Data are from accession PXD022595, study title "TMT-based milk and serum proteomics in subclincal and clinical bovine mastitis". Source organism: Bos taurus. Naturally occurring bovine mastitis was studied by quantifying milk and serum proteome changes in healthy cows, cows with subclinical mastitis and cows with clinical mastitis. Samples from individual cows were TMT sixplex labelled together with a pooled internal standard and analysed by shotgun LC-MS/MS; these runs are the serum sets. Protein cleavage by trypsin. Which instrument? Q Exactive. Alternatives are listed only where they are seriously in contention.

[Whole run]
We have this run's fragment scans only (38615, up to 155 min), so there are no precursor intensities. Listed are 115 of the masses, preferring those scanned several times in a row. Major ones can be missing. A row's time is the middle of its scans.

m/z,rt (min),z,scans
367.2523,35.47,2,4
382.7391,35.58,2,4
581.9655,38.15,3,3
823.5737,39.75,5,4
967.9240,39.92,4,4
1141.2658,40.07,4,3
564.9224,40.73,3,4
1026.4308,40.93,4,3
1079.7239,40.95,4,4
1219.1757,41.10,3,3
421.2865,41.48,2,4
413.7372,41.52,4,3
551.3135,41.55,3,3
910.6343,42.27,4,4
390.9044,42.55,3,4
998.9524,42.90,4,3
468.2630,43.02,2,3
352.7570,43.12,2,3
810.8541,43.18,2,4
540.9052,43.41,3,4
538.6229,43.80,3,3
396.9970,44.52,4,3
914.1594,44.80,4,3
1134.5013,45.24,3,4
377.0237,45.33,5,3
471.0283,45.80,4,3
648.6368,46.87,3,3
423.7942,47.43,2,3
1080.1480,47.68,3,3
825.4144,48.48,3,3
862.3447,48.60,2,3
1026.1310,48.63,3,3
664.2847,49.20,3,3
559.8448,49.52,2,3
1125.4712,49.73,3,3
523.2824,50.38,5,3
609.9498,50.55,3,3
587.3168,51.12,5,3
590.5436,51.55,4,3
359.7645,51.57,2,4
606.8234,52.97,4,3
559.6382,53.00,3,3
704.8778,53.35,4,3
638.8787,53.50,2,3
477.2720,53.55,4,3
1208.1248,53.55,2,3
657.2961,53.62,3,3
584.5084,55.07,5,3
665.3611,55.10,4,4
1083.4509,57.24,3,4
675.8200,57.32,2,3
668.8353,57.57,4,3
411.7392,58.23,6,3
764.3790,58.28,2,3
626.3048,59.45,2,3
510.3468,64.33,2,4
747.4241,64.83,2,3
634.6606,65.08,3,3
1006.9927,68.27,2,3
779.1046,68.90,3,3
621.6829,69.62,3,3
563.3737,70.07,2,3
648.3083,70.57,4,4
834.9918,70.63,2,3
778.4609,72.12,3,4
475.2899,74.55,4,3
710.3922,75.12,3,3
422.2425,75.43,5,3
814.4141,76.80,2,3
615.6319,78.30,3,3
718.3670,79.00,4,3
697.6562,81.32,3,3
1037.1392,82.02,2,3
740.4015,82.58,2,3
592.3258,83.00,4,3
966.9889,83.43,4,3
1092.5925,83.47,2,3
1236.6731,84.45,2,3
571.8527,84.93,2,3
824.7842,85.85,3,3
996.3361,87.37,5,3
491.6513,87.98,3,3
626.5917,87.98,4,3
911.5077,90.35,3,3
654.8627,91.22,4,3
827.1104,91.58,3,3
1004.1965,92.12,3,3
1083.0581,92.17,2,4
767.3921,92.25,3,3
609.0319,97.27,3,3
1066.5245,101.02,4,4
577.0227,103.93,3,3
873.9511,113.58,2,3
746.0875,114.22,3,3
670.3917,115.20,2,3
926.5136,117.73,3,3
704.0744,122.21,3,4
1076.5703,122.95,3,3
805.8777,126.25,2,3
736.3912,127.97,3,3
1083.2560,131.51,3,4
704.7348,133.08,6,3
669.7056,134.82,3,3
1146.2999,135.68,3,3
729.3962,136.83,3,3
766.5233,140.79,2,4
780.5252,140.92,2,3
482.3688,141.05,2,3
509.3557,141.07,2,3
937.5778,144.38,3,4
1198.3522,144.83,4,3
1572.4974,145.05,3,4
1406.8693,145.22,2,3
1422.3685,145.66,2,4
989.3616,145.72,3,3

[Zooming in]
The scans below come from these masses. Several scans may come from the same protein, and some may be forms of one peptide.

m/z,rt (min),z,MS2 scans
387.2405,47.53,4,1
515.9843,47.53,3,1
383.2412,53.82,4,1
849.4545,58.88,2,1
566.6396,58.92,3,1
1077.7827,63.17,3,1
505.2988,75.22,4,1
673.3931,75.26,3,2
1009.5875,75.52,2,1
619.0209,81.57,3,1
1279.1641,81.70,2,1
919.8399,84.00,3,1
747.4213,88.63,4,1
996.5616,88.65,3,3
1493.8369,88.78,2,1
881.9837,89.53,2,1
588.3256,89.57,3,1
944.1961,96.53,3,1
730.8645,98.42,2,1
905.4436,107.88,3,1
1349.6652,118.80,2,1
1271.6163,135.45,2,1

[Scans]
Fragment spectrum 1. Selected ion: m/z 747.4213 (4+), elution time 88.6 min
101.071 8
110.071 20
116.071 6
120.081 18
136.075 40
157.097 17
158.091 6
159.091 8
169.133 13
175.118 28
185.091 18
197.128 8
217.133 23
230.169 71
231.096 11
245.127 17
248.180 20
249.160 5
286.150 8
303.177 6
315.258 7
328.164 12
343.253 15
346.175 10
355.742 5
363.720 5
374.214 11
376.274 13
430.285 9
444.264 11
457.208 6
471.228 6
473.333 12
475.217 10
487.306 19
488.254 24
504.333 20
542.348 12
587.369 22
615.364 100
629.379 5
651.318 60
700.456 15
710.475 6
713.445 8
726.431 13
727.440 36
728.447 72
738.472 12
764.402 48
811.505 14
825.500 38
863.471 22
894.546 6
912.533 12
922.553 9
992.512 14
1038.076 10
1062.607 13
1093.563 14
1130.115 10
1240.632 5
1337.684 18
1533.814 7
Peak identities: b4 = 615.364, b5 = 728.447, whole tag = 230.169, y5 = 651.318, y6 = 764.402, immonium Y = 136.075, b6 = 825.500, b10 2+ = 727.440, y1 = 175.118, y4 = 488.254, internal PF-CO = 217.133, y7 = 863.471, a4 = 587.369, b3 = 487.306, immonium F = 120.081, internal PS = 185.091, y11 = 1337.684, internal PS-CO = 157.097, internal PF = 245.127, a5 = 700.456, b1 = 343.253, y8 = 992.512, y9 = 1093.563, internal PSPSK[TMT6plex] = 726.431, internal PV-CO = 169.133, b16 2+ = 1062.607, internal PSK[TMT6plex]PV = 738.472, internal PSK[TMT6plex] = 542.348, b7 = 912.533, internal PFT-H2O = 328.164, internal TE = 231.096, y3 = 374.214, y16 2+ = 1038.076, internal PFTE = 475.217, y18 2+ = 1130.115, internal PFT = 346.175, b2 = 430.285, immonium Q = 101.071, internal PV = 197.128, y2-NH3 = 286.150, a1 = 315.258, y13 = 1533.814, y2 = 303.177, y4-NH3 = 471.228, y1-NH3 = 158.091, y10 = 1240.632, internal SPSK[TMT6plex] = 629.379
Rank 1: [TMT6plex]-LSGQLPSPSK[TMT6plex]PVPFTEVLYNAQR (high, 99%)
From: Protein HP-20 homolog (Q2KIT0)

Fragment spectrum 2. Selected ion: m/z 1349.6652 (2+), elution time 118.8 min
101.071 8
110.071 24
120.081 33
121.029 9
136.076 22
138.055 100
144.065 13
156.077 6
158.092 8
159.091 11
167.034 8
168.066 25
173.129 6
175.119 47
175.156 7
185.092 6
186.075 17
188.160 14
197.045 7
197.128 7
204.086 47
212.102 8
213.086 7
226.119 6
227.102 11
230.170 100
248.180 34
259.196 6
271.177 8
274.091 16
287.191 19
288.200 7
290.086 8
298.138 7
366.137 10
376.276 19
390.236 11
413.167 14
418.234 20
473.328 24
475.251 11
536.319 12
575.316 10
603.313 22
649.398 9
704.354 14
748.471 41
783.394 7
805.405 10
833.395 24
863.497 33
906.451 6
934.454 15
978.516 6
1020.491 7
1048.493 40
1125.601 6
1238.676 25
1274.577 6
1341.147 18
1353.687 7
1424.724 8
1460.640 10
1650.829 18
Peak identities: whole tag = 230.170, y1 = 175.119, y6 = 748.471, b8 = 1048.493, immonium F = 120.081, y7 = 863.497, y10 = 1238.676, b6 = 833.395, b4 = 603.313, b2 = 418.234, b1 = 287.191, p-NH3 2+ = 1341.147, y14 = 1650.829, b7 = 934.454, b5 = 704.354, internal PEAD = 413.167, y4 = 536.319, internal PE = 227.102, a2 = 390.236, b3 = 475.251, a6 = 805.405, b12 = 1460.640, a4 = 575.316, y5 = 649.398, y12 = 1424.724, internal NP = 212.102, y2-NH3 = 271.177, y1-NH3 = 158.092, immonium Q = 101.071, y2 = 288.200, internal PEA = 298.138, y11 = 1353.687, a8 = 1020.491, a7 = 906.451, y8 = 978.516, a1 = 259.196, b10 = 1274.577, y9 = 1125.601
Rank 1: [TMT6plex]-GMGQTETNPEADLFDDVITFIR (high, 99%)
From: Complement component C9 (C9, Q3MHN2)

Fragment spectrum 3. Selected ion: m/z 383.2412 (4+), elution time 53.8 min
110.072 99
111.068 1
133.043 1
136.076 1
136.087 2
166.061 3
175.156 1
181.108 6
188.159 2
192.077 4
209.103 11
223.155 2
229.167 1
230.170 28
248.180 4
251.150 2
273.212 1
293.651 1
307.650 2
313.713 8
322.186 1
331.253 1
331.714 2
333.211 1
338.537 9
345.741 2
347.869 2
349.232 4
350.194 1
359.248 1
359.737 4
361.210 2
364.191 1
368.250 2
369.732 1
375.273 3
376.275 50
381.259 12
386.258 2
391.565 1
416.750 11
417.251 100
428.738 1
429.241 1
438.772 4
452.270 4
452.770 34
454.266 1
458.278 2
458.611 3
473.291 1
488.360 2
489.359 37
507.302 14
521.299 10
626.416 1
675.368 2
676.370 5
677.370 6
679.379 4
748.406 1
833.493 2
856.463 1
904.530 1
Peak identities: b3 2+ = 417.251, immonium H = 110.072, y1 = 376.275, y2 = 489.359, b4 2+ = 452.770, whole tag = 230.170, internal AH = 209.103, b5 2+ = 521.299, y3 2+ = 313.713, internal AH-CO = 181.108, y4 2+ = 349.232, b2 2+ = 359.737, internal HL-CO = 223.155, b5 3+ = 347.869, b1 = 361.210, b3 = 833.493, internal HL = 251.150, internal K[TMT6plex]D = 473.291, y3 = 626.416, y1-NH3 = 359.248, b4 = 904.530, internal AHL = 322.186
Rank 1: [TMT6plex]-MK[TMT6plex]DAHLK[TMT6plex] (high, 99%)
From: Complement component C9 (C9, Q3MHN2)

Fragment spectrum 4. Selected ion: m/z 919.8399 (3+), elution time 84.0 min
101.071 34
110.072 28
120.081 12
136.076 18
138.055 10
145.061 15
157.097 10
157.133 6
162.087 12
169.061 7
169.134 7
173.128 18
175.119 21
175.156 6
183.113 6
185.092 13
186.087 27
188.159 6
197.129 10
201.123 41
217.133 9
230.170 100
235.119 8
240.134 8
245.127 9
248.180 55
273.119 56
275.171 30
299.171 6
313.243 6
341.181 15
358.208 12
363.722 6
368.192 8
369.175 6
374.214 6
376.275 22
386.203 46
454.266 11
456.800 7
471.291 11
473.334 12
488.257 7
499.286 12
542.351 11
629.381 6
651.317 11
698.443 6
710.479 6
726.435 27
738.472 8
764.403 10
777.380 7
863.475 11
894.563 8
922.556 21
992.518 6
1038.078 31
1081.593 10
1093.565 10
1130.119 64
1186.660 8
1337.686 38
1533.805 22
Against scan 1, this peptide measures about 229.16 Da lighter. Shared peaks include scan 1's y6, y7, y8, y9, y11, y13, y16 2+ and y18 2+. Moved by the same mass: that scan's b2 to 201.123, b4 to 386.203, b5 to 499.286.
Peak identities: whole tag = 230.170, y18 2+ = 1130.119, internal SGQ = 273.119, b4 = 386.203, b2 = 201.123, y11 = 1337.686, immonium Q = 101.071, y16 2+ = 1038.078, internal PSPSK[TMT6plex] = 726.435, y13 = 1533.805, y1 = 175.119, immonium Y = 136.076, a2 = 173.128, immonium F = 120.081, b5 = 499.286, a4 = 358.208, internal PSK[TMT6plex] = 542.351, a5 = 471.291, y5 = 651.317, y7 = 863.475, y9 = 1093.565, y6 = 764.403, y17 2+ = 1081.593, internal PSK[TMT6plex]PV = 738.472, y19 2+ = 1186.660, b4-H2O = 368.192, b3-H2O = 240.134, y4 = 488.257, internal SPSK[TMT6plex] = 629.381, y8 = 992.518, internal GQL = 299.171, b4-NH3 = 369.175, b2-H2O = 183.113, y3 = 374.214
Rank 1: LSGQLPSPSK[TMT6plex]PVPFTEVLYNAQR (high, 99%)
From: Protein HP-20 homolog (Q2KIT0)

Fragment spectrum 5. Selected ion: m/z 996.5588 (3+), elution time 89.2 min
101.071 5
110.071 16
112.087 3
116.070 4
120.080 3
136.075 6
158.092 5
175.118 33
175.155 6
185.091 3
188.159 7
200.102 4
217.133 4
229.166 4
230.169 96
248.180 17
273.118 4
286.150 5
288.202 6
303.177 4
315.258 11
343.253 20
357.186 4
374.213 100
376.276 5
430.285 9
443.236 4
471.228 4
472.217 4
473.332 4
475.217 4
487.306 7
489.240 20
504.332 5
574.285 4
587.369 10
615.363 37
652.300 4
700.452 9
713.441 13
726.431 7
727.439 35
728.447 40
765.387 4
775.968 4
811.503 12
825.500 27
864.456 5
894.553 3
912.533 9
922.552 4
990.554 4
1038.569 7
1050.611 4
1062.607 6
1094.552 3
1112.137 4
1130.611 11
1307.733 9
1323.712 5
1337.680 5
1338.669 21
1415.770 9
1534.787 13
Against scan 1, this peptide measures about 1.00 Da heavier. Shared peaks include that scan's b5, b6, b7, b10 2+, b16 2+, y1, y2 and y3. Moved by the same mass: scan 1's y4 to 489.240, y6 to 765.387, y7 to 864.456, y9 to 1094.552, y11 to 1338.669.
Peak identities: y3 = 374.213, whole tag = 230.169, b5 = 728.447, b4 = 615.363, b10 2+ = 727.439, y1 = 175.118, b6 = 825.500, y11 = 1338.669, b1 = 343.253, y4 = 489.240, y13 = 1534.787, y18 2+ = 1130.611, a1 = 315.258, a4 = 587.369, a5 = 700.452, b20 2+ = 1307.733, b2 = 430.285, b7 = 912.533, internal PSPSK[TMT6plex] = 726.431, b3 = 487.306, y16 2+ = 1038.569, immonium Y = 136.075, b16 2+ = 1062.607, immonium Q = 101.071, y7 = 864.456, y2-NH3 = 286.150, y1-NH3 = 158.092, internal PFTE = 475.217, y2 = 303.177, b17 2+ = 1112.137, y5 = 652.300, internal AQ = 200.102, internal PFTEV = 574.285, y6 = 765.387, internal SGQ = 273.118, y4-H2O = 471.228, b11 2+ = 775.968, y4-NH3 = 472.217, y3-NH3 = 357.186, p-H2O 3+ = 990.554, immonium F = 120.080, immonium R-NH3 = 112.087, internal PS = 185.091, y9 = 1094.552
Rank 1: [TMT6plex]-LSGQLPSPSK[TMT6plex]PVPFTEVLYN[Deamidated]AQR (high, 99%)
From: Protein HP-20 homolog (Q2KIT0)

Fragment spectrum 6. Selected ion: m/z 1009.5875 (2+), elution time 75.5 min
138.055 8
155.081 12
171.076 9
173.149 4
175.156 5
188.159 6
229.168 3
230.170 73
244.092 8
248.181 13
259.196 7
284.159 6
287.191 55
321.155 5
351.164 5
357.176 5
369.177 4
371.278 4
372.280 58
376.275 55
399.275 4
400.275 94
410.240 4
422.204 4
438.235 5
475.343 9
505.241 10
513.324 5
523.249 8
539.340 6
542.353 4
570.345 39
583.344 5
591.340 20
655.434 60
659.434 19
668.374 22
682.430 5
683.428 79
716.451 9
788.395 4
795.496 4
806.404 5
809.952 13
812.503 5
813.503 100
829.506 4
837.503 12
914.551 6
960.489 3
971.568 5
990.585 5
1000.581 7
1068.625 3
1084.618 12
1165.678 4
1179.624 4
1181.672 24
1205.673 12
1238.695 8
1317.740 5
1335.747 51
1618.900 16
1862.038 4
Peak identities: y6 = 813.503, b2 = 400.275, b5 = 683.428, whole tag = 230.170, a5 = 655.434, a2 = 372.280, y1 = 376.275, b1 = 287.191, y12 = 1335.747, b4 = 570.345, y10 = 1181.672, y12 2+ = 668.374, y10 2+ = 591.340, y4 = 659.434, y15 = 1618.900, y15 2+ = 809.952, internal PG = 155.081, b7 = 837.503, b11 = 1205.673, y9 = 1084.618, y5 = 716.451, y2 = 475.343, internal P[Oxidation]G = 171.076, internal PGPP[Oxidation]GT = 523.249, y11 = 1238.695, a1 = 259.196, p-H2O 2+ = 1000.581, internal IP[Oxidation]G = 284.159, y7 = 914.551, b3 = 513.324, y8 = 971.568, internal P[Oxidation]GLPG = 438.235, y12-H2O = 1317.740, a4 = 542.353, internal PGPP[Oxidation]G = 422.204, internal PP[Oxidation]GT = 369.177, y6-H2O = 795.496
Rank 1: [TMT6plex]-GIP[Oxidation]GLPGPP[Oxidation]GTPGPSVK[TMT6plex] (medium, 70%)
From: Protein HP-20 homolog (Q2KIT0), if the peptide is right

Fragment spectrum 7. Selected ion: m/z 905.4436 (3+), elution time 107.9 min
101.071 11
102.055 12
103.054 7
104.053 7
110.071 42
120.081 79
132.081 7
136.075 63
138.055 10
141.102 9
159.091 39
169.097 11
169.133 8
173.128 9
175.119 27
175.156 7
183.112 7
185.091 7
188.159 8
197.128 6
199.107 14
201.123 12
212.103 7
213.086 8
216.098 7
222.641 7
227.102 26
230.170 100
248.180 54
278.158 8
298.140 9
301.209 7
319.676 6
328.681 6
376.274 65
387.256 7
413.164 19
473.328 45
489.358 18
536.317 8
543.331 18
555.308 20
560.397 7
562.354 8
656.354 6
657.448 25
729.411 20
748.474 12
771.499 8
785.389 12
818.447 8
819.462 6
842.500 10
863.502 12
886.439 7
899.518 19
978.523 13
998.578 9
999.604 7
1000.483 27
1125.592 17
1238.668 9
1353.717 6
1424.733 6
Relative to scan 2, the neutral mass is about 15.99 Da heavier. Shared peaks include scan 2's y4, y6, y7, y8, y9, y10, y11 and y12.
Peak identities: whole tag = 230.170, immonium F = 120.081, b8-CH4SO = 1000.483, y1 = 175.119, b4-CH4SO = 555.308, y9 = 1125.592, y8 = 978.523, y6 = 748.474, immonium E = 102.055, y7 = 863.502, immonium Q = 101.071, y10 = 1238.668, y4 = 536.317, immonium M = 104.053, y12 = 1424.733, y11 = 1353.717, b5-CH4SO = 656.354
Rank 1: [TMT6plex]-GM[Oxidation]GQTETNPEADLFDDVITFIR (fairly high, 90%)
From: Complement component C9 (C9, Q3MHN2)

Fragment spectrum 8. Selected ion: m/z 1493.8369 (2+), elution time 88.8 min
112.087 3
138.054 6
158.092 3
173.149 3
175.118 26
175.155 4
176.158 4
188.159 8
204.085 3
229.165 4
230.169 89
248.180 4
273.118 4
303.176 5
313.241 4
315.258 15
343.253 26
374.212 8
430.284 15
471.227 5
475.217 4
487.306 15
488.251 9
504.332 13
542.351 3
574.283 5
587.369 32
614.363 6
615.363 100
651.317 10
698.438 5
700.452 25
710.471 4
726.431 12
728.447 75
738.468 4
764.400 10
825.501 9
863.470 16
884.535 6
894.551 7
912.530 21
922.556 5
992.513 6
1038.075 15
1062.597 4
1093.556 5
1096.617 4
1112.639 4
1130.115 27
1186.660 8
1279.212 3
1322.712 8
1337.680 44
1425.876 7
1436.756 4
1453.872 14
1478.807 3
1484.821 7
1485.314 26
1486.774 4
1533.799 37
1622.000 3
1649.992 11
The same neutral mass as scan 1, in a different charge state and at about the same time. The peaks in common include scan 1's y6, y7, y8, y9, y11, y13, y16 2+ and y18 2+.
Peak identities: b4 = 615.363, whole tag = 230.169, b5 = 728.447, y11 = 1337.680, y13 = 1533.799, a4 = 587.369, y18 2+ = 1130.115, b1 = 343.253, p-NH3 2+ = 1485.314, y1 = 175.118, a5 = 700.452, b7 = 912.530, y7 = 863.470, b3 = 487.306, a1 = 315.258, y16 2+ = 1038.075, b2 = 430.284, b10 = 1453.872, internal PSPSK[TMT6plex] = 726.431, b12 = 1649.992, y5 = 651.317, y6 = 764.400, y4 = 488.251, b6 = 825.501, y22 2+ = 1322.712, y3 = 374.212, y19 2+ = 1186.660, p-H2O 2+ = 1484.821, a10 = 1425.876, y8 = 992.513, a7 = 884.535, y9 = 1093.556, internal PFTEV = 574.283, y2 = 303.176, y4-NH3 = 471.227, b9 = 1096.617, internal PFTE = 475.217, internal PSK[TMT6plex]PV = 738.468, b16 2+ = 1062.597, internal SGQ = 273.118, y12 = 1436.756, a12 = 1622.000, y1-NH3 = 158.092, immonium R-NH3 = 112.087, internal PSK[TMT6plex] = 542.351
Rank 1: [TMT6plex]-LSGQLPSPSK[TMT6plex]PVPFTEVLYNAQR (high, 99%)
From: Protein HP-20 homolog (Q2KIT0)

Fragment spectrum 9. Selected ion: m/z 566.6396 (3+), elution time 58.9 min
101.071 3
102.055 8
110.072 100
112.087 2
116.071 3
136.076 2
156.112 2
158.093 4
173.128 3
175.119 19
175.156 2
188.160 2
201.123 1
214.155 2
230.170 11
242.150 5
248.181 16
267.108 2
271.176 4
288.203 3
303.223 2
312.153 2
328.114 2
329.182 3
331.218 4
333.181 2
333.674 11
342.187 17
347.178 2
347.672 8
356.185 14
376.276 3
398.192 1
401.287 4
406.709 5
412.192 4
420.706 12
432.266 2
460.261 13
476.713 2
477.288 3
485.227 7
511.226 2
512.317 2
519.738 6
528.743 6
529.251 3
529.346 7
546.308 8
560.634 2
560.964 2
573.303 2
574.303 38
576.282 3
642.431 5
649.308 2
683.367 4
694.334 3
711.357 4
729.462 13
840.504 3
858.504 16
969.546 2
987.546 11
Peak identities: immonium H = 110.072, b3 = 574.303, y1 = 175.119, y7 = 858.504, b4 2+ = 356.185, y6 = 729.462, b2 = 460.261, b5 2+ = 420.706, whole tag = 230.170, y8 = 987.546, a3 = 546.308, b4-NH3 2+ = 347.672, immonium E = 102.055, y4 = 529.346, b6 2+ = 485.227, b7-H2O 2+ = 519.738, b7 2+ = 528.743, internal IQ = 242.150, y5 = 642.431, y1-NH3 = 158.093, y2-NH3 = 271.176, b4 = 711.357, b1 = 331.218, b5-NH3 2+ = 412.192, a4 = 683.367, y3 = 401.287, immonium Q = 101.071, internal SIQ = 329.182, y2 = 288.203, internal SI-CO = 173.128, b8-H2O 2+ = 576.282, b4-NH3 = 694.334, a2 = 432.266, y4-NH3 = 512.317, p-NH3 3+ = 560.964, internal IQ-CO = 214.155, immonium R-NH3 = 112.087, p-H2O 3+ = 560.634, b4-H2O 2+ = 347.178, b6-NH3 2+ = 476.713, b9 2+ = 649.308, internal HE = 267.108, a1 = 303.223, internal SI = 201.123
Rank 1: [TMT6plex]-TENHEESIQILR (high, 99%)
From: Complement component C9 (C9, Q3MHN2)

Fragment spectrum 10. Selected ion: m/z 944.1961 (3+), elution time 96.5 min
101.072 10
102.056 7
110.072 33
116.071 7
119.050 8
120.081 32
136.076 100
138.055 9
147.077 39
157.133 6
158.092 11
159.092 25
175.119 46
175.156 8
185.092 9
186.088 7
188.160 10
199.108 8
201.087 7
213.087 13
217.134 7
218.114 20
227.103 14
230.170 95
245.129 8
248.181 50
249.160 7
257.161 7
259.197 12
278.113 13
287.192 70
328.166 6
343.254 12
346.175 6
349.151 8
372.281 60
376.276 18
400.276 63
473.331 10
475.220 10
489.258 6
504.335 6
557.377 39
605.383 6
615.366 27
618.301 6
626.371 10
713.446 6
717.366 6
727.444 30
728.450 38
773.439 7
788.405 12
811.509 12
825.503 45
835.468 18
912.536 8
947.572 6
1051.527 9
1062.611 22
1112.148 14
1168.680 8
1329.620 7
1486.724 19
Against scan 1, the neutral mass is about 156.09 Da lighter. The peaks in common include that scan's b1, b4, b5, b6, b7, b10 2+ and b16 2+.
Peak identities: immonium Y = 136.076, whole tag = 230.170, b6 = 825.503, y1 = 147.077, b5 = 728.450, immonium F = 120.081, b10 2+ = 727.444, b4 = 615.366, b16 2+ = 1062.611, y2 = 218.114, b17 2+ = 1112.148, b1 = 343.254, immonium Q = 101.072, internal PFTE = 475.220, b18 2+ = 1168.680, internal YNA = 349.151, b7 = 912.536, y2-NH3 = 201.087, immonium E = 102.056, internal PFT = 346.175, internal PFT-H2O = 328.166, b14 2+ = 947.572
Rank 1: [TMT6plex]-LSGQLPSPSK[TMT6plex]PVPFTEVLYNAQ (high, 98%)
From: Protein HP-20 homolog (Q2KIT0)

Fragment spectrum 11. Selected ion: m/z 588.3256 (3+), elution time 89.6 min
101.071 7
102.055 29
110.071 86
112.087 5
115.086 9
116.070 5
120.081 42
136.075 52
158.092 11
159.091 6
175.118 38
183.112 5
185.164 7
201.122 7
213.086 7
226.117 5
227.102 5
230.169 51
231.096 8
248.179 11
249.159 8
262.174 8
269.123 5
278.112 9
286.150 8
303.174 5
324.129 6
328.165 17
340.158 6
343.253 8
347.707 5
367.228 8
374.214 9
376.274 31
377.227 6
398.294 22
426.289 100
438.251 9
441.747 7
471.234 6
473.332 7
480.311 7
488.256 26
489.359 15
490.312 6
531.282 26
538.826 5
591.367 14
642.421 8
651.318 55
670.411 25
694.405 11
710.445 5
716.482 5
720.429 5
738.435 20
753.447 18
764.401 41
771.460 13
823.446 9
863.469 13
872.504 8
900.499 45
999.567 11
Against scan 4, the neutral mass is about 994.54 Da lighter. The peaks in common include that scan's y1, y3, y4, y5, y6 and y7.
Peak identities: b2 = 426.289, y5 = 651.318, immonium Y = 136.075, whole tag = 230.169, b6 = 900.499, immonium F = 120.081, y6 = 764.401, y1 = 175.118, immonium E = 102.055, y4 = 488.256, b4 = 670.411, a2 = 398.294, b5-H2O = 753.447, y7 = 863.469, b5 = 771.460, b7 = 999.567, y1-NH3 = 158.092, internal YN = 278.112, y3 = 374.214, y2-NH3 = 286.150, a6 = 872.504, internal TE = 231.096, immonium Q = 101.071, internal TE-H2O = 213.086, y4-NH3 = 471.234, immonium R-NH3 = 112.087, y2 = 303.174
Rank 1: [TMT6plex]-PVPFTEVLYNAQR (high, 99%)
From: Protein HP-20 homolog (Q2KIT0)

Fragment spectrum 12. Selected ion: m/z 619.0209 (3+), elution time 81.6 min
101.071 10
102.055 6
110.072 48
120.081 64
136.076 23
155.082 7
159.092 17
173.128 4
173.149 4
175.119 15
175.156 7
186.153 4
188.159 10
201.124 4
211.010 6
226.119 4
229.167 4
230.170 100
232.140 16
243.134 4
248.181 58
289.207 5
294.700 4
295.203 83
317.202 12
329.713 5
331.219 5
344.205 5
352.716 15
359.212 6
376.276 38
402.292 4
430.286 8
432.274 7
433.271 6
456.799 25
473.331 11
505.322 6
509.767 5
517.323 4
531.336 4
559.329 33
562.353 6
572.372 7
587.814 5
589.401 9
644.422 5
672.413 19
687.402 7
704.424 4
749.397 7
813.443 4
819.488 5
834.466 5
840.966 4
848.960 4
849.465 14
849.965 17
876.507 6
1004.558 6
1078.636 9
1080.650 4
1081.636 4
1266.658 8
Peak identities: whole tag = 230.170, y3 2+ = 295.203, immonium F = 120.081, y1 = 376.276, b3 = 559.329, b4 = 672.413, y4 2+ = 352.716, b1 = 317.202, immonium Q = 101.071, y3 = 589.401, b9 = 1266.658, b2 = 430.286, y3-NH3 = 572.372, y4-NH3 = 687.402, b6 = 876.507, immonium E = 102.055, b7 = 1004.558, b5 = 819.488, y5-NH3 = 834.466, y4-NH3 2+ = 344.205, a1 = 289.207, a4 = 644.422, y4 = 704.424, internal IE = 243.134, a3 = 531.336, a2 = 402.292
Rank 1: [TMT6plex]-SIEIFGQFN[Deamidated]GRK[TMT6plex] (high, 99%)
From: Complement component C9 (C9, Q3MHN2)

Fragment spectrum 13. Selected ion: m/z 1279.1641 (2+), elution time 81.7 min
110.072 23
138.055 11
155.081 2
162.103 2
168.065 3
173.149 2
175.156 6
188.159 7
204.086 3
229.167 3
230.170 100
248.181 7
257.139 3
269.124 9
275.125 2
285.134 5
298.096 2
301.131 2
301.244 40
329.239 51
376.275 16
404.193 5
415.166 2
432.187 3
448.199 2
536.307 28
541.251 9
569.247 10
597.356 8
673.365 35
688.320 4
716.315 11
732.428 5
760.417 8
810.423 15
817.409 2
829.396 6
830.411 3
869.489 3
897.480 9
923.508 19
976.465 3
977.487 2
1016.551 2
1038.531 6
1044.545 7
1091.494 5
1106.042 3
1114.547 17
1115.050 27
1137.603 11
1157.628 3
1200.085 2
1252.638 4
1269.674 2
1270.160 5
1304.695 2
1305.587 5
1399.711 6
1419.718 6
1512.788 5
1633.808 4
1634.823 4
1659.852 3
Peak identities: whole tag = 230.170, b1 = 329.239, a1 = 301.244, y3 = 673.365, y2 = 536.307, y16 2+ isotope = 1115.050, immonium H = 110.072, y5 = 923.508, y16 2+ = 1114.547, y1 = 376.275, y4 = 810.423, y7 = 1137.603, internal PGNYHF = 716.315, internal PGNYH = 569.247, b6 = 897.480, internal PGN = 269.124, b4 = 597.356, b5 = 760.417, b7 = 1044.545, y6 = 1038.531, b10 = 1419.718, y10 = 1512.788, a5 = 732.428, p-NH3 2+ = 1270.160, internal HF = 285.134, y8 = 1252.638, b12 isotope = 1634.823, b12 = 1633.808, b8 = 1157.628, internal PGNY = 432.187, y16-NH3 2+ = 1106.042, internal HF-CO = 257.139, y11 = 1659.852, internal YH = 301.131, internal HH = 275.125, internal HC[Carbamidomethyl] = 298.096, a7 = 1016.551, b9 = 1304.695, b12 2+ = 817.409, internal PG = 155.081, internal YHF = 448.199
Rank 1: [TMT6plex]-VPGNYHFLFDVDLHHC[Carbamidomethyl]K[TMT6plex] as its M+1 isotope (high, 99%)
From: Protein HP-20 homolog (Q2KIT0)

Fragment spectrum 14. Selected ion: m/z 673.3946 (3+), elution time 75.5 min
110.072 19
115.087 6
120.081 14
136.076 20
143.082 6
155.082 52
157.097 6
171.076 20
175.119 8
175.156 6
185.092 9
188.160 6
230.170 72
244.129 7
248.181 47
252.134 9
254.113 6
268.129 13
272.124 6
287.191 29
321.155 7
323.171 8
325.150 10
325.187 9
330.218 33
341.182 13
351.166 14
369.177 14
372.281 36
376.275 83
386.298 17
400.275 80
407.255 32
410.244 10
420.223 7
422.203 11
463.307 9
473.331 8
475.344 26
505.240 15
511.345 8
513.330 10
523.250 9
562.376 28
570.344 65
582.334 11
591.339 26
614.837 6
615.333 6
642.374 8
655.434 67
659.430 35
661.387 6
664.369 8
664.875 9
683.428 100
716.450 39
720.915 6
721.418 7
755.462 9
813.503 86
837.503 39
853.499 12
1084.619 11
Peak identities: b5 = 683.428, y6 = 813.503, y1 = 376.275, b2 = 400.275, whole tag = 230.170, a5 = 655.434, b4 = 570.344, internal PG = 155.082, y5 = 716.450, b7 = 837.503, a2 = 372.281, y4 = 659.430, y4 2+ = 330.218, y6 2+ = 407.255, b1 = 287.191, y3 = 562.376, y10 2+ = 591.339, y2 = 475.344, internal P[Oxidation]G = 171.076, internal PP[Oxidation]GT = 369.177, internal GPSV = 341.182, internal GPP[Oxidation] = 268.129, y9 = 1084.619, internal PGPP[Oxidation]G = 422.203, y10-H2O 2+ = 582.334, internal GPP[Oxidation]G = 325.150, internal GLPG = 325.187, internal PGPP[Oxidation]GT = 523.250, internal PS = 185.092, internal PGP = 252.134, internal P[Oxidation]G-CO = 143.082, internal PS-CO = 157.097, internal P[Oxidation]GT = 272.124, internal P[Oxidation]GT-H2O = 254.113
Rank 1: [TMT6plex]-GIP[Oxidation]GLPGPP[Oxidation]GTPGPSVK[TMT6plex] (medium, 75%)
From: Protein HP-20 homolog (Q2KIT0), if the peptide is right

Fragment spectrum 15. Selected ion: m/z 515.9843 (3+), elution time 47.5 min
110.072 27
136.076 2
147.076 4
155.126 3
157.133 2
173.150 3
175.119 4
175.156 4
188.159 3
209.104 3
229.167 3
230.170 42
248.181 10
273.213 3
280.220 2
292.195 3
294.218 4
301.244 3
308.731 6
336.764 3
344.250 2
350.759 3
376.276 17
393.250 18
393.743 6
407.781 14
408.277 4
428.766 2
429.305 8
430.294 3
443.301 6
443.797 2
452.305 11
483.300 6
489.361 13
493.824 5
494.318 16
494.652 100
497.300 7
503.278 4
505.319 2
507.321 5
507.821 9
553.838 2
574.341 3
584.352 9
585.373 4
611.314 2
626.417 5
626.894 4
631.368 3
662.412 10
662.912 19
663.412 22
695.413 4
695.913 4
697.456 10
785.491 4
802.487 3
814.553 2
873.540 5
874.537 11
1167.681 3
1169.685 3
Relative to scan 3, the neutral mass is about 16.00 Da heavier. The peaks in common include that scan's y1, y2 and y3.
Peak identities: p-CH4SO 3+ = 494.652, whole tag = 230.170, immonium H = 110.072, y1 = 376.276, y2 = 489.361, y4 = 697.456, y3 = 626.417, b3-CH4SO = 785.491, y6 2+ = 585.373
Rank 1: [TMT6plex]-M[Oxidation]K[TMT6plex]DAHLK[TMT6plex] (fairly high, 90%)
From: Complement component C9 (C9, Q3MHN2)

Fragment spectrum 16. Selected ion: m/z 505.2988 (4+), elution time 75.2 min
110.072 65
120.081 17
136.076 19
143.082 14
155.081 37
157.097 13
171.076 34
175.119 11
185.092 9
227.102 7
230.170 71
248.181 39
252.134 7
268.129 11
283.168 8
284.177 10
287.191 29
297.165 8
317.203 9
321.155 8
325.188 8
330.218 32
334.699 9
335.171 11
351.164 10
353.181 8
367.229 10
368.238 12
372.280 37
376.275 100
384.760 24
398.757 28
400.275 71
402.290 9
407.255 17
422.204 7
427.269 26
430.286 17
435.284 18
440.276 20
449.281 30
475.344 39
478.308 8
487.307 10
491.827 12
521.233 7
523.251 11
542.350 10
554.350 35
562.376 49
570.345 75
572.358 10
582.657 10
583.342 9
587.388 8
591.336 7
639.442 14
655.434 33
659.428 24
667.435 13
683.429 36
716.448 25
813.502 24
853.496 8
Peak identities: y1 = 376.275, b4 = 570.345, whole tag = 230.170, b2 = 400.275, y3 = 562.376, y2 = 475.344, a2 = 372.280, internal GP = 155.081, b5 = 683.429, internal P[Oxidation]G = 171.076, a5 = 655.434, y4 2+ = 330.218, b1 = 287.191, y5 = 716.448, y4 = 659.428, y6 = 813.502, y6 2+ = 407.255, internal P[Oxidation]G-CO = 143.082, internal PS-CO = 157.097, internal P[Oxidation]GP = 268.129, internal P[Oxidation]GPPGT = 523.251, a4 = 542.350, y10 2+ = 583.342, internal PS = 185.092, internal PPGT = 353.181, b7 = 853.496, internal GPP = 252.134, internal P[Oxidation]GPPG = 422.204
Rank 1: [TMT6plex]-GIP[Oxidation]GLP[Oxidation]GPPGTPGPSVK[TMT6plex] (medium, 70%)
From: Protein HP-20 homolog (Q2KIT0), if the peptide is right

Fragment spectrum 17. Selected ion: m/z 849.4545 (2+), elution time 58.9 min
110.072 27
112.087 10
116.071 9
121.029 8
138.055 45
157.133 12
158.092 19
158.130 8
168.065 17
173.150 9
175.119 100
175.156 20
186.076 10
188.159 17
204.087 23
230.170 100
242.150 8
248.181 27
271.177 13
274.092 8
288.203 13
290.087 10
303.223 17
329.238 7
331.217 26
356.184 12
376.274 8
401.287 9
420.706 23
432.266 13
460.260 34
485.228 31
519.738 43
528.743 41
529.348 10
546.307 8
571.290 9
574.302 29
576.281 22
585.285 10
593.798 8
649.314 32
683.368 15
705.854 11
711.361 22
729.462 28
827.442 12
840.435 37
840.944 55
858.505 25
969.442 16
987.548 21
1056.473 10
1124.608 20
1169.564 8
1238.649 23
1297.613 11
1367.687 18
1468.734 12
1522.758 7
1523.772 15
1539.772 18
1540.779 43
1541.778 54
The same neutral mass as scan 9, at another charge and at about the same time. Recurring here: scan 9's b9 2+, y1, y2, y3, y4, y6, y7 and y8.
Peak identities: whole tag = 230.170, y1 = 175.119, p-NH3 2+ = 840.944, b7-H2O 2+ = 519.738, b7 2+ = 528.743, b2 = 460.260, b9 2+ = 649.314, b6 2+ = 485.228, b3 = 574.302, y6 = 729.462, immonium H = 110.072, b1 = 331.217, y7 = 858.505, y10 = 1238.649, b8-H2O 2+ = 576.281, b4 = 711.361, y8 = 987.548, y9 = 1124.608, y1-NH3 = 158.092, y11 = 1367.687, a1 = 303.223, b6 = 969.442, a4 = 683.368, y2-NH3 = 271.177, y2 = 288.203, a2 = 432.266, b9 = 1297.613, b10 2+ = 705.854, immonium R-NH3 = 112.087, b7 = 1056.473, y4 = 529.348, b8 2+ = 585.285, y3 = 401.287, b8 = 1169.564, a3 = 546.307, internal IQ = 242.150
Rank 1: [TMT6plex]-TENHEESIQILR (high, 99%)
From: Complement component C9 (C9, Q3MHN2)

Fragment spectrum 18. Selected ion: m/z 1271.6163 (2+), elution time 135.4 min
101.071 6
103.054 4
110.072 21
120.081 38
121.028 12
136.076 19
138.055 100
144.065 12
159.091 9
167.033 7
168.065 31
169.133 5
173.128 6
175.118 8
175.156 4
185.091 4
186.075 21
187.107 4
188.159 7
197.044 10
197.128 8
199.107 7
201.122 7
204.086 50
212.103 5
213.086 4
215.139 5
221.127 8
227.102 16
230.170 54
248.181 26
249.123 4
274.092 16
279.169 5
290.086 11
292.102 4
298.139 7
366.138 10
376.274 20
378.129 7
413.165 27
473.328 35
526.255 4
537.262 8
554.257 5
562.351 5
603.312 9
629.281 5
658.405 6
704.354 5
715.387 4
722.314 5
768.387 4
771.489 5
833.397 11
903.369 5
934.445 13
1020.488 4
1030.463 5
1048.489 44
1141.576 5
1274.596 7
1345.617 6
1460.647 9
Against scan 2, this peptide measures about 156.10 Da lighter. The peaks in common include that scan's b4, b5, b6, b7, b8, b10 and b12.
Peak identities: whole tag = 230.170, b8 = 1048.489, immonium F = 120.081, b7 = 934.445, b6 = 833.397, b4 = 603.312, b12 = 1460.647, b10 = 1274.596, b11 = 1345.617, immonium Q = 101.071, b8-H2O = 1030.463, y2 = 279.169, b5 = 704.354, a8 = 1020.488
Rank 1: [TMT6plex]-GMGQTETNPEADLFDDVITFI (fairly high, 90%)
From: Complement component C9 (C9, Q3MHN2)

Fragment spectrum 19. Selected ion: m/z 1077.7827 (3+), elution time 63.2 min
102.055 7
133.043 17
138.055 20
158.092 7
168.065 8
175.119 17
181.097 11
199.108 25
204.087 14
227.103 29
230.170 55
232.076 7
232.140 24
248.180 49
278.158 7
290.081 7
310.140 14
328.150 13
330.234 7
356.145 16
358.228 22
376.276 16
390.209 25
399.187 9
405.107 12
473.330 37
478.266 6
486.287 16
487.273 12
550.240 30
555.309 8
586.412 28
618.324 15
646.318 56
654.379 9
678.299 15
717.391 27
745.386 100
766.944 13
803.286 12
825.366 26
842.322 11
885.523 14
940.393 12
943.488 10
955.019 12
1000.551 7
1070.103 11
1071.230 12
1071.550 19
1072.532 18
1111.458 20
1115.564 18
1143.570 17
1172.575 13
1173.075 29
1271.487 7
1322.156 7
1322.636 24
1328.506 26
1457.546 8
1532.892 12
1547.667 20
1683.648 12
Peak identities: b4 = 745.386, b3 = 646.318, whole tag = 230.170, y5 = 550.240, internal PE = 227.103, a4 = 717.391, y7 = 825.366, y12 = 1328.506, y4 = 390.209, internal PT = 199.108, y2 = 232.140, b1 = 358.228, y10 = 1111.458, b11 = 1547.667, a8 = 1115.564, b7 = 1072.532, y1 = 175.119, immonium C(cam) = 133.043, b8 = 1143.570, internal PEE = 356.145, b2 = 486.287, a3 = 618.324, y6 = 678.299, internal PTE-H2O = 310.140, internal PTE = 328.150, y8 = 940.393, y15 = 1683.648, internal C[Carbamidomethyl]ED = 405.107, y15 2+ = 842.322, internal PT-H2O = 181.097, b6 = 943.488, internal PTEA = 399.187, y13 = 1457.546, internal C[Carbamidomethyl]E = 290.081, internal AC[Carbamidomethyl] = 232.076, y1-NH3 = 158.092, y11 = 1271.487, immonium E = 102.055, a1 = 330.234
Rank 1: [TMT6plex]-QQC[Carbamidomethyl]VPTEAC[Carbamidomethyl]EDPEEGC[Carbamidomethyl]GNDFQC[Carbamidomethyl]GTGR as its M+1 isotope (high, 99%)
From: Complement component C9 (C9, Q3MHN2)

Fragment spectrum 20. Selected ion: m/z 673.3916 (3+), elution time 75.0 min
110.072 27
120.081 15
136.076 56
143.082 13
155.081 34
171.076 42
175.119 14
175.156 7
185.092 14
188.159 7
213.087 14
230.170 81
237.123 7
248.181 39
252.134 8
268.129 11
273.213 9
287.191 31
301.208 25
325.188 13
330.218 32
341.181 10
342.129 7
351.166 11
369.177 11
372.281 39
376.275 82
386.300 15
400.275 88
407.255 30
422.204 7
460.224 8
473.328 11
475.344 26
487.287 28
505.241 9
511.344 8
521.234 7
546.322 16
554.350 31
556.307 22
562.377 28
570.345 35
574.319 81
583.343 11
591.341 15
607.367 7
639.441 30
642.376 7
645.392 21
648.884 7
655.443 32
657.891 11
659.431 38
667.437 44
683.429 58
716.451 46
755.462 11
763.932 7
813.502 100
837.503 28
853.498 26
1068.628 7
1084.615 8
Peak identities: y6 = 813.502, b2 = 400.275, y1 = 376.275, whole tag = 230.170, b5 = 683.429, y5 = 716.451, internal P[Oxidation]G = 171.076, a2 = 372.281, y4 = 659.431, b4 = 570.345, internal GP = 155.081, y4 2+ = 330.218, b1 = 287.191, y6 2+ = 407.255, y3 = 562.377, y2 = 475.344, b7 = 853.498, internal PS = 185.092, internal P[Oxidation]G-CO = 143.082, y10 2+ = 583.343, internal P[Oxidation]GP = 268.129, internal GLP[Oxidation]G = 341.181, internal GPP = 252.134, internal P[Oxidation]GPPG = 422.204, y9 = 1068.628
Rank 1: [TMT6plex]-GIP[Oxidation]GLP[Oxidation]GPPGTPGPSVK[TMT6plex] (very low, 25%); [TMT6plex]-GIP[Oxidation]GLPGPP[Oxidation]GTPGPSVK[TMT6plex] (very low, 25%); [TMT6plex]-GIPGLP[Oxidation]GPP[Oxidation]GTPGPSVK[TMT6plex] (very low, 15%)
These differ only in where the modification sits.
From: Protein HP-20 homolog (Q2KIT0), if the peptide is right

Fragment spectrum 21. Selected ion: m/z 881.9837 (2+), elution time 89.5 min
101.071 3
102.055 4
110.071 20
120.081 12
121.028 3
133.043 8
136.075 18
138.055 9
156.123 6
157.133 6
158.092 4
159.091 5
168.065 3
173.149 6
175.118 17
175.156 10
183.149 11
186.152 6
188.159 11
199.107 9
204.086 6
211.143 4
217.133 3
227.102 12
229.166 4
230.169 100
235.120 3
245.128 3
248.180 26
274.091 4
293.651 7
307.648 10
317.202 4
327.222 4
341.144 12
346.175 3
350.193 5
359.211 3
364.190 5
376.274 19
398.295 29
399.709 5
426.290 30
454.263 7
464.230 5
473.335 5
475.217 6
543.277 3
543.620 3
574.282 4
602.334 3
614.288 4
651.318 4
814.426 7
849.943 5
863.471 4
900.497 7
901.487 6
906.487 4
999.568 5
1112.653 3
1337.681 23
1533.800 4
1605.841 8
The same neutral mass as scan 11, in a different charge state and at about the same time. Recurring here: that scan's b2, b6, b7, y1, y5 and y7.
Peak identities: whole tag = 230.169, b2 = 426.290, a2 = 398.295, y11 = 1337.681, immonium Y = 136.075, y1 = 175.118, immonium F = 120.081, b6 = 900.497, internal PFTE = 475.217, b7 = 999.568, y7 = 863.471, b1 = 327.222, y5 = 651.318, y1-NH3 = 158.092, internal PFTEV = 574.282, immonium E = 102.055, immonium Q = 101.071, b8 = 1112.653, internal PFT = 346.175
Rank 1: [TMT6plex]-PVPFTEVLYNAQR (high, 99%)
From: Protein HP-20 homolog (Q2KIT0)

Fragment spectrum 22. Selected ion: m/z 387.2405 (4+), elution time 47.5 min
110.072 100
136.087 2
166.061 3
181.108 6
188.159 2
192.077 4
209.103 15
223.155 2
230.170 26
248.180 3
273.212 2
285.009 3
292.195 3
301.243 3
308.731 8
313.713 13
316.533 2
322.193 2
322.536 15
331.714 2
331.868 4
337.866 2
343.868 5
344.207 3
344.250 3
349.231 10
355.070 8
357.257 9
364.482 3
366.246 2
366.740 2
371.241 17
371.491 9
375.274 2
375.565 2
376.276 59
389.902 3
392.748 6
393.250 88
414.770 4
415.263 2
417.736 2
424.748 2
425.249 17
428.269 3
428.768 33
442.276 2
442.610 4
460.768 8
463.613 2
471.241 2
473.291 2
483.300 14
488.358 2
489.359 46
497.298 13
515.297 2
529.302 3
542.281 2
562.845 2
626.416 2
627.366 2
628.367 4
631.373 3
The same neutral mass as scan 15, in a different charge state and at about the same time. The peaks in common include that scan's y1, y2 and y3.
Peak identities: immonium H = 110.072, y1 = 376.276, y2 = 489.359, whole tag = 230.170, p-CH4SO 4+ = 371.241, b3 2+ = 425.249, internal AH = 209.103, y3 2+ = 313.713, y4 2+ = 349.231, p-CH4SO 4+ isotope = 371.491, b4 2+ = 460.768, internal AH-CO = 181.108, b5 2+ = 529.302, y3 = 626.416, internal K[TMT6plex]D = 473.291
Rank 1: [TMT6plex]-M[Oxidation]K[TMT6plex]DAHLK[TMT6plex] (fairly high, 95%)
From: Complement component C9 (C9, Q3MHN2)

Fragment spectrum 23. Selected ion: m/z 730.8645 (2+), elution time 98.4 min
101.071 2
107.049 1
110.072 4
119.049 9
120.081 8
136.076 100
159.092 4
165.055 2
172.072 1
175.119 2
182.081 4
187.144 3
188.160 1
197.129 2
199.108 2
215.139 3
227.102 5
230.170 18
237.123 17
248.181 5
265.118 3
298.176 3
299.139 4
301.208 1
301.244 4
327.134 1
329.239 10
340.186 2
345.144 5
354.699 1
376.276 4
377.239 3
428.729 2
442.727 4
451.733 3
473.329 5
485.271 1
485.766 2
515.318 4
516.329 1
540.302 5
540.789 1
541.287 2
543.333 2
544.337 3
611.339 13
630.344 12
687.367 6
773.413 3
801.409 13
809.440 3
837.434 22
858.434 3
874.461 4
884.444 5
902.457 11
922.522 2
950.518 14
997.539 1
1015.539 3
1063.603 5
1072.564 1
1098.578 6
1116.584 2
Peak identities: immonium Y = 136.076, whole tag = 230.170, internal TY-CO = 237.123, b5 = 801.409, b3 = 630.344, b6 = 902.457, b1 = 329.239, b8-H2O = 1098.578, b4 = 687.367, b6-H2O = 884.444, y2 = 345.144, immonium W = 159.092, b2 = 515.318, y1 = 182.081, a1 = 301.244, a6 = 874.461, b7 = 1015.539, internal TY = 265.118, internal TL-CO = 187.144, a5 = 773.413, internal TL = 215.139, internal TL-H2O = 197.129, b8 = 1116.584, y2-H2O = 327.134, internal GN = 172.072, b7-H2O = 997.539
Rank 1: [TMT6plex]-VWDGNTLTYY (high, 99%)
From: Complement component C9 (C9, Q3MHN2)

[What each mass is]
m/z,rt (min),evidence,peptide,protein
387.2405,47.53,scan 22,[TMT6plex]-M[Oxidation]K[TMT6plex]DAHLK[TMT6plex],C9
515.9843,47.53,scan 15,[TMT6plex]-M[Oxidation]K[TMT6plex]DAHLK[TMT6plex],C9
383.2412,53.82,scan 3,[TMT6plex]-MK[TMT6plex]DAHLK[TMT6plex],C9
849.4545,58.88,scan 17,[TMT6plex]-TENHEESIQILR,C9
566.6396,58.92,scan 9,[TMT6plex]-TENHEESIQILR,C9
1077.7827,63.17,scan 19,[TMT6plex]-QQC[Carbamidomethyl]VPTEAC[Carbamidomethyl]EDPEEGC[Carbamidomethyl]GNDFQC[Carbamidomethyl]GTGR as its M+1 isotope,C9
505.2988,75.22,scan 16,[TMT6plex]-GIP[Oxidation]GLP[Oxidation]GPPGTPGPSVK[TMT6plex] (uncertain),"Protein HP-20 homolog (Q2KIT0), if the peptide is right"
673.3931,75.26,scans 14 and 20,[TMT6plex]-GIP[Oxidation]GLPGPP[Oxidation]GTPGPSVK[TMT6plex] (uncertain),"Protein HP-20 homolog (Q2KIT0), if the peptide is right"
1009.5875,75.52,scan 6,[TMT6plex]-GIP[Oxidation]GLPGPP[Oxidation]GTPGPSVK[TMT6plex] (uncertain),"Protein HP-20 homolog (Q2KIT0), if the peptide is right"
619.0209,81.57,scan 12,[TMT6plex]-SIEIFGQFN[Deamidated]GRK[TMT6plex],C9
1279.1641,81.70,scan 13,[TMT6plex]-VPGNYHFLFDVDLHHC[Carbamidomethyl]K[TMT6plex] as its M+1 isotope,Protein HP-20 homolog (Q2KIT0)
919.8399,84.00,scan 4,LSGQLPSPSK[TMT6plex]PVPFTEVLYNAQR,Protein HP-20 homolog (Q2KIT0)
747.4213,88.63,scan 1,[TMT6plex]-LSGQLPSPSK[TMT6plex]PVPFTEVLYNAQR,Protein HP-20 homolog (Q2KIT0)
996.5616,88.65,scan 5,[TMT6plex]-LSGQLPSPSK[TMT6plex]PVPFTEVLYN[Deamidated]AQR,Protein HP-20 homolog (Q2KIT0)
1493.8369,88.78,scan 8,[TMT6plex]-LSGQLPSPSK[TMT6plex]PVPFTEVLYNAQR,Protein HP-20 homolog (Q2KIT0)
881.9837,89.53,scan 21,[TMT6plex]-PVPFTEVLYNAQR,Protein HP-20 homolog (Q2KIT0)
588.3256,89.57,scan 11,[TMT6plex]-PVPFTEVLYNAQR,Protein HP-20 homolog (Q2KIT0)
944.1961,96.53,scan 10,[TMT6plex]-LSGQLPSPSK[TMT6plex]PVPFTEVLYNAQ,Protein HP-20 homolog (Q2KIT0)
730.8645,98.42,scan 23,[TMT6plex]-VWDGNTLTYY,C9
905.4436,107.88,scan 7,[TMT6plex]-GM[Oxidation]GQTETNPEADLFDDVITFIR,C9
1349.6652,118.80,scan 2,[TMT6plex]-GMGQTETNPEADLFDDVITFIR,C9
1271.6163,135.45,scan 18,[TMT6plex]-GMGQTETNPEADLFDDVITFI,C9

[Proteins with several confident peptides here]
- Scans 1, 4, 5, 8, 10, 11, 13 and 21: 4 peptides of Protein HP-20 homolog (Q2KIT0). These scans cover residues 75-97 and 110-126 of its 191 residues. Scans 6, 14, 16 and 20 may belong here too.
- Scans 2, 3, 7, 9, 12, 15, 17, 18, 19, 22 and 23: 7 peptides of Complement component C9 (C9, Q3MHN2). These scans cover residues 64-75, 84-109, 182-191, 212-223, 413-434 and 489-495 of its 548 residues.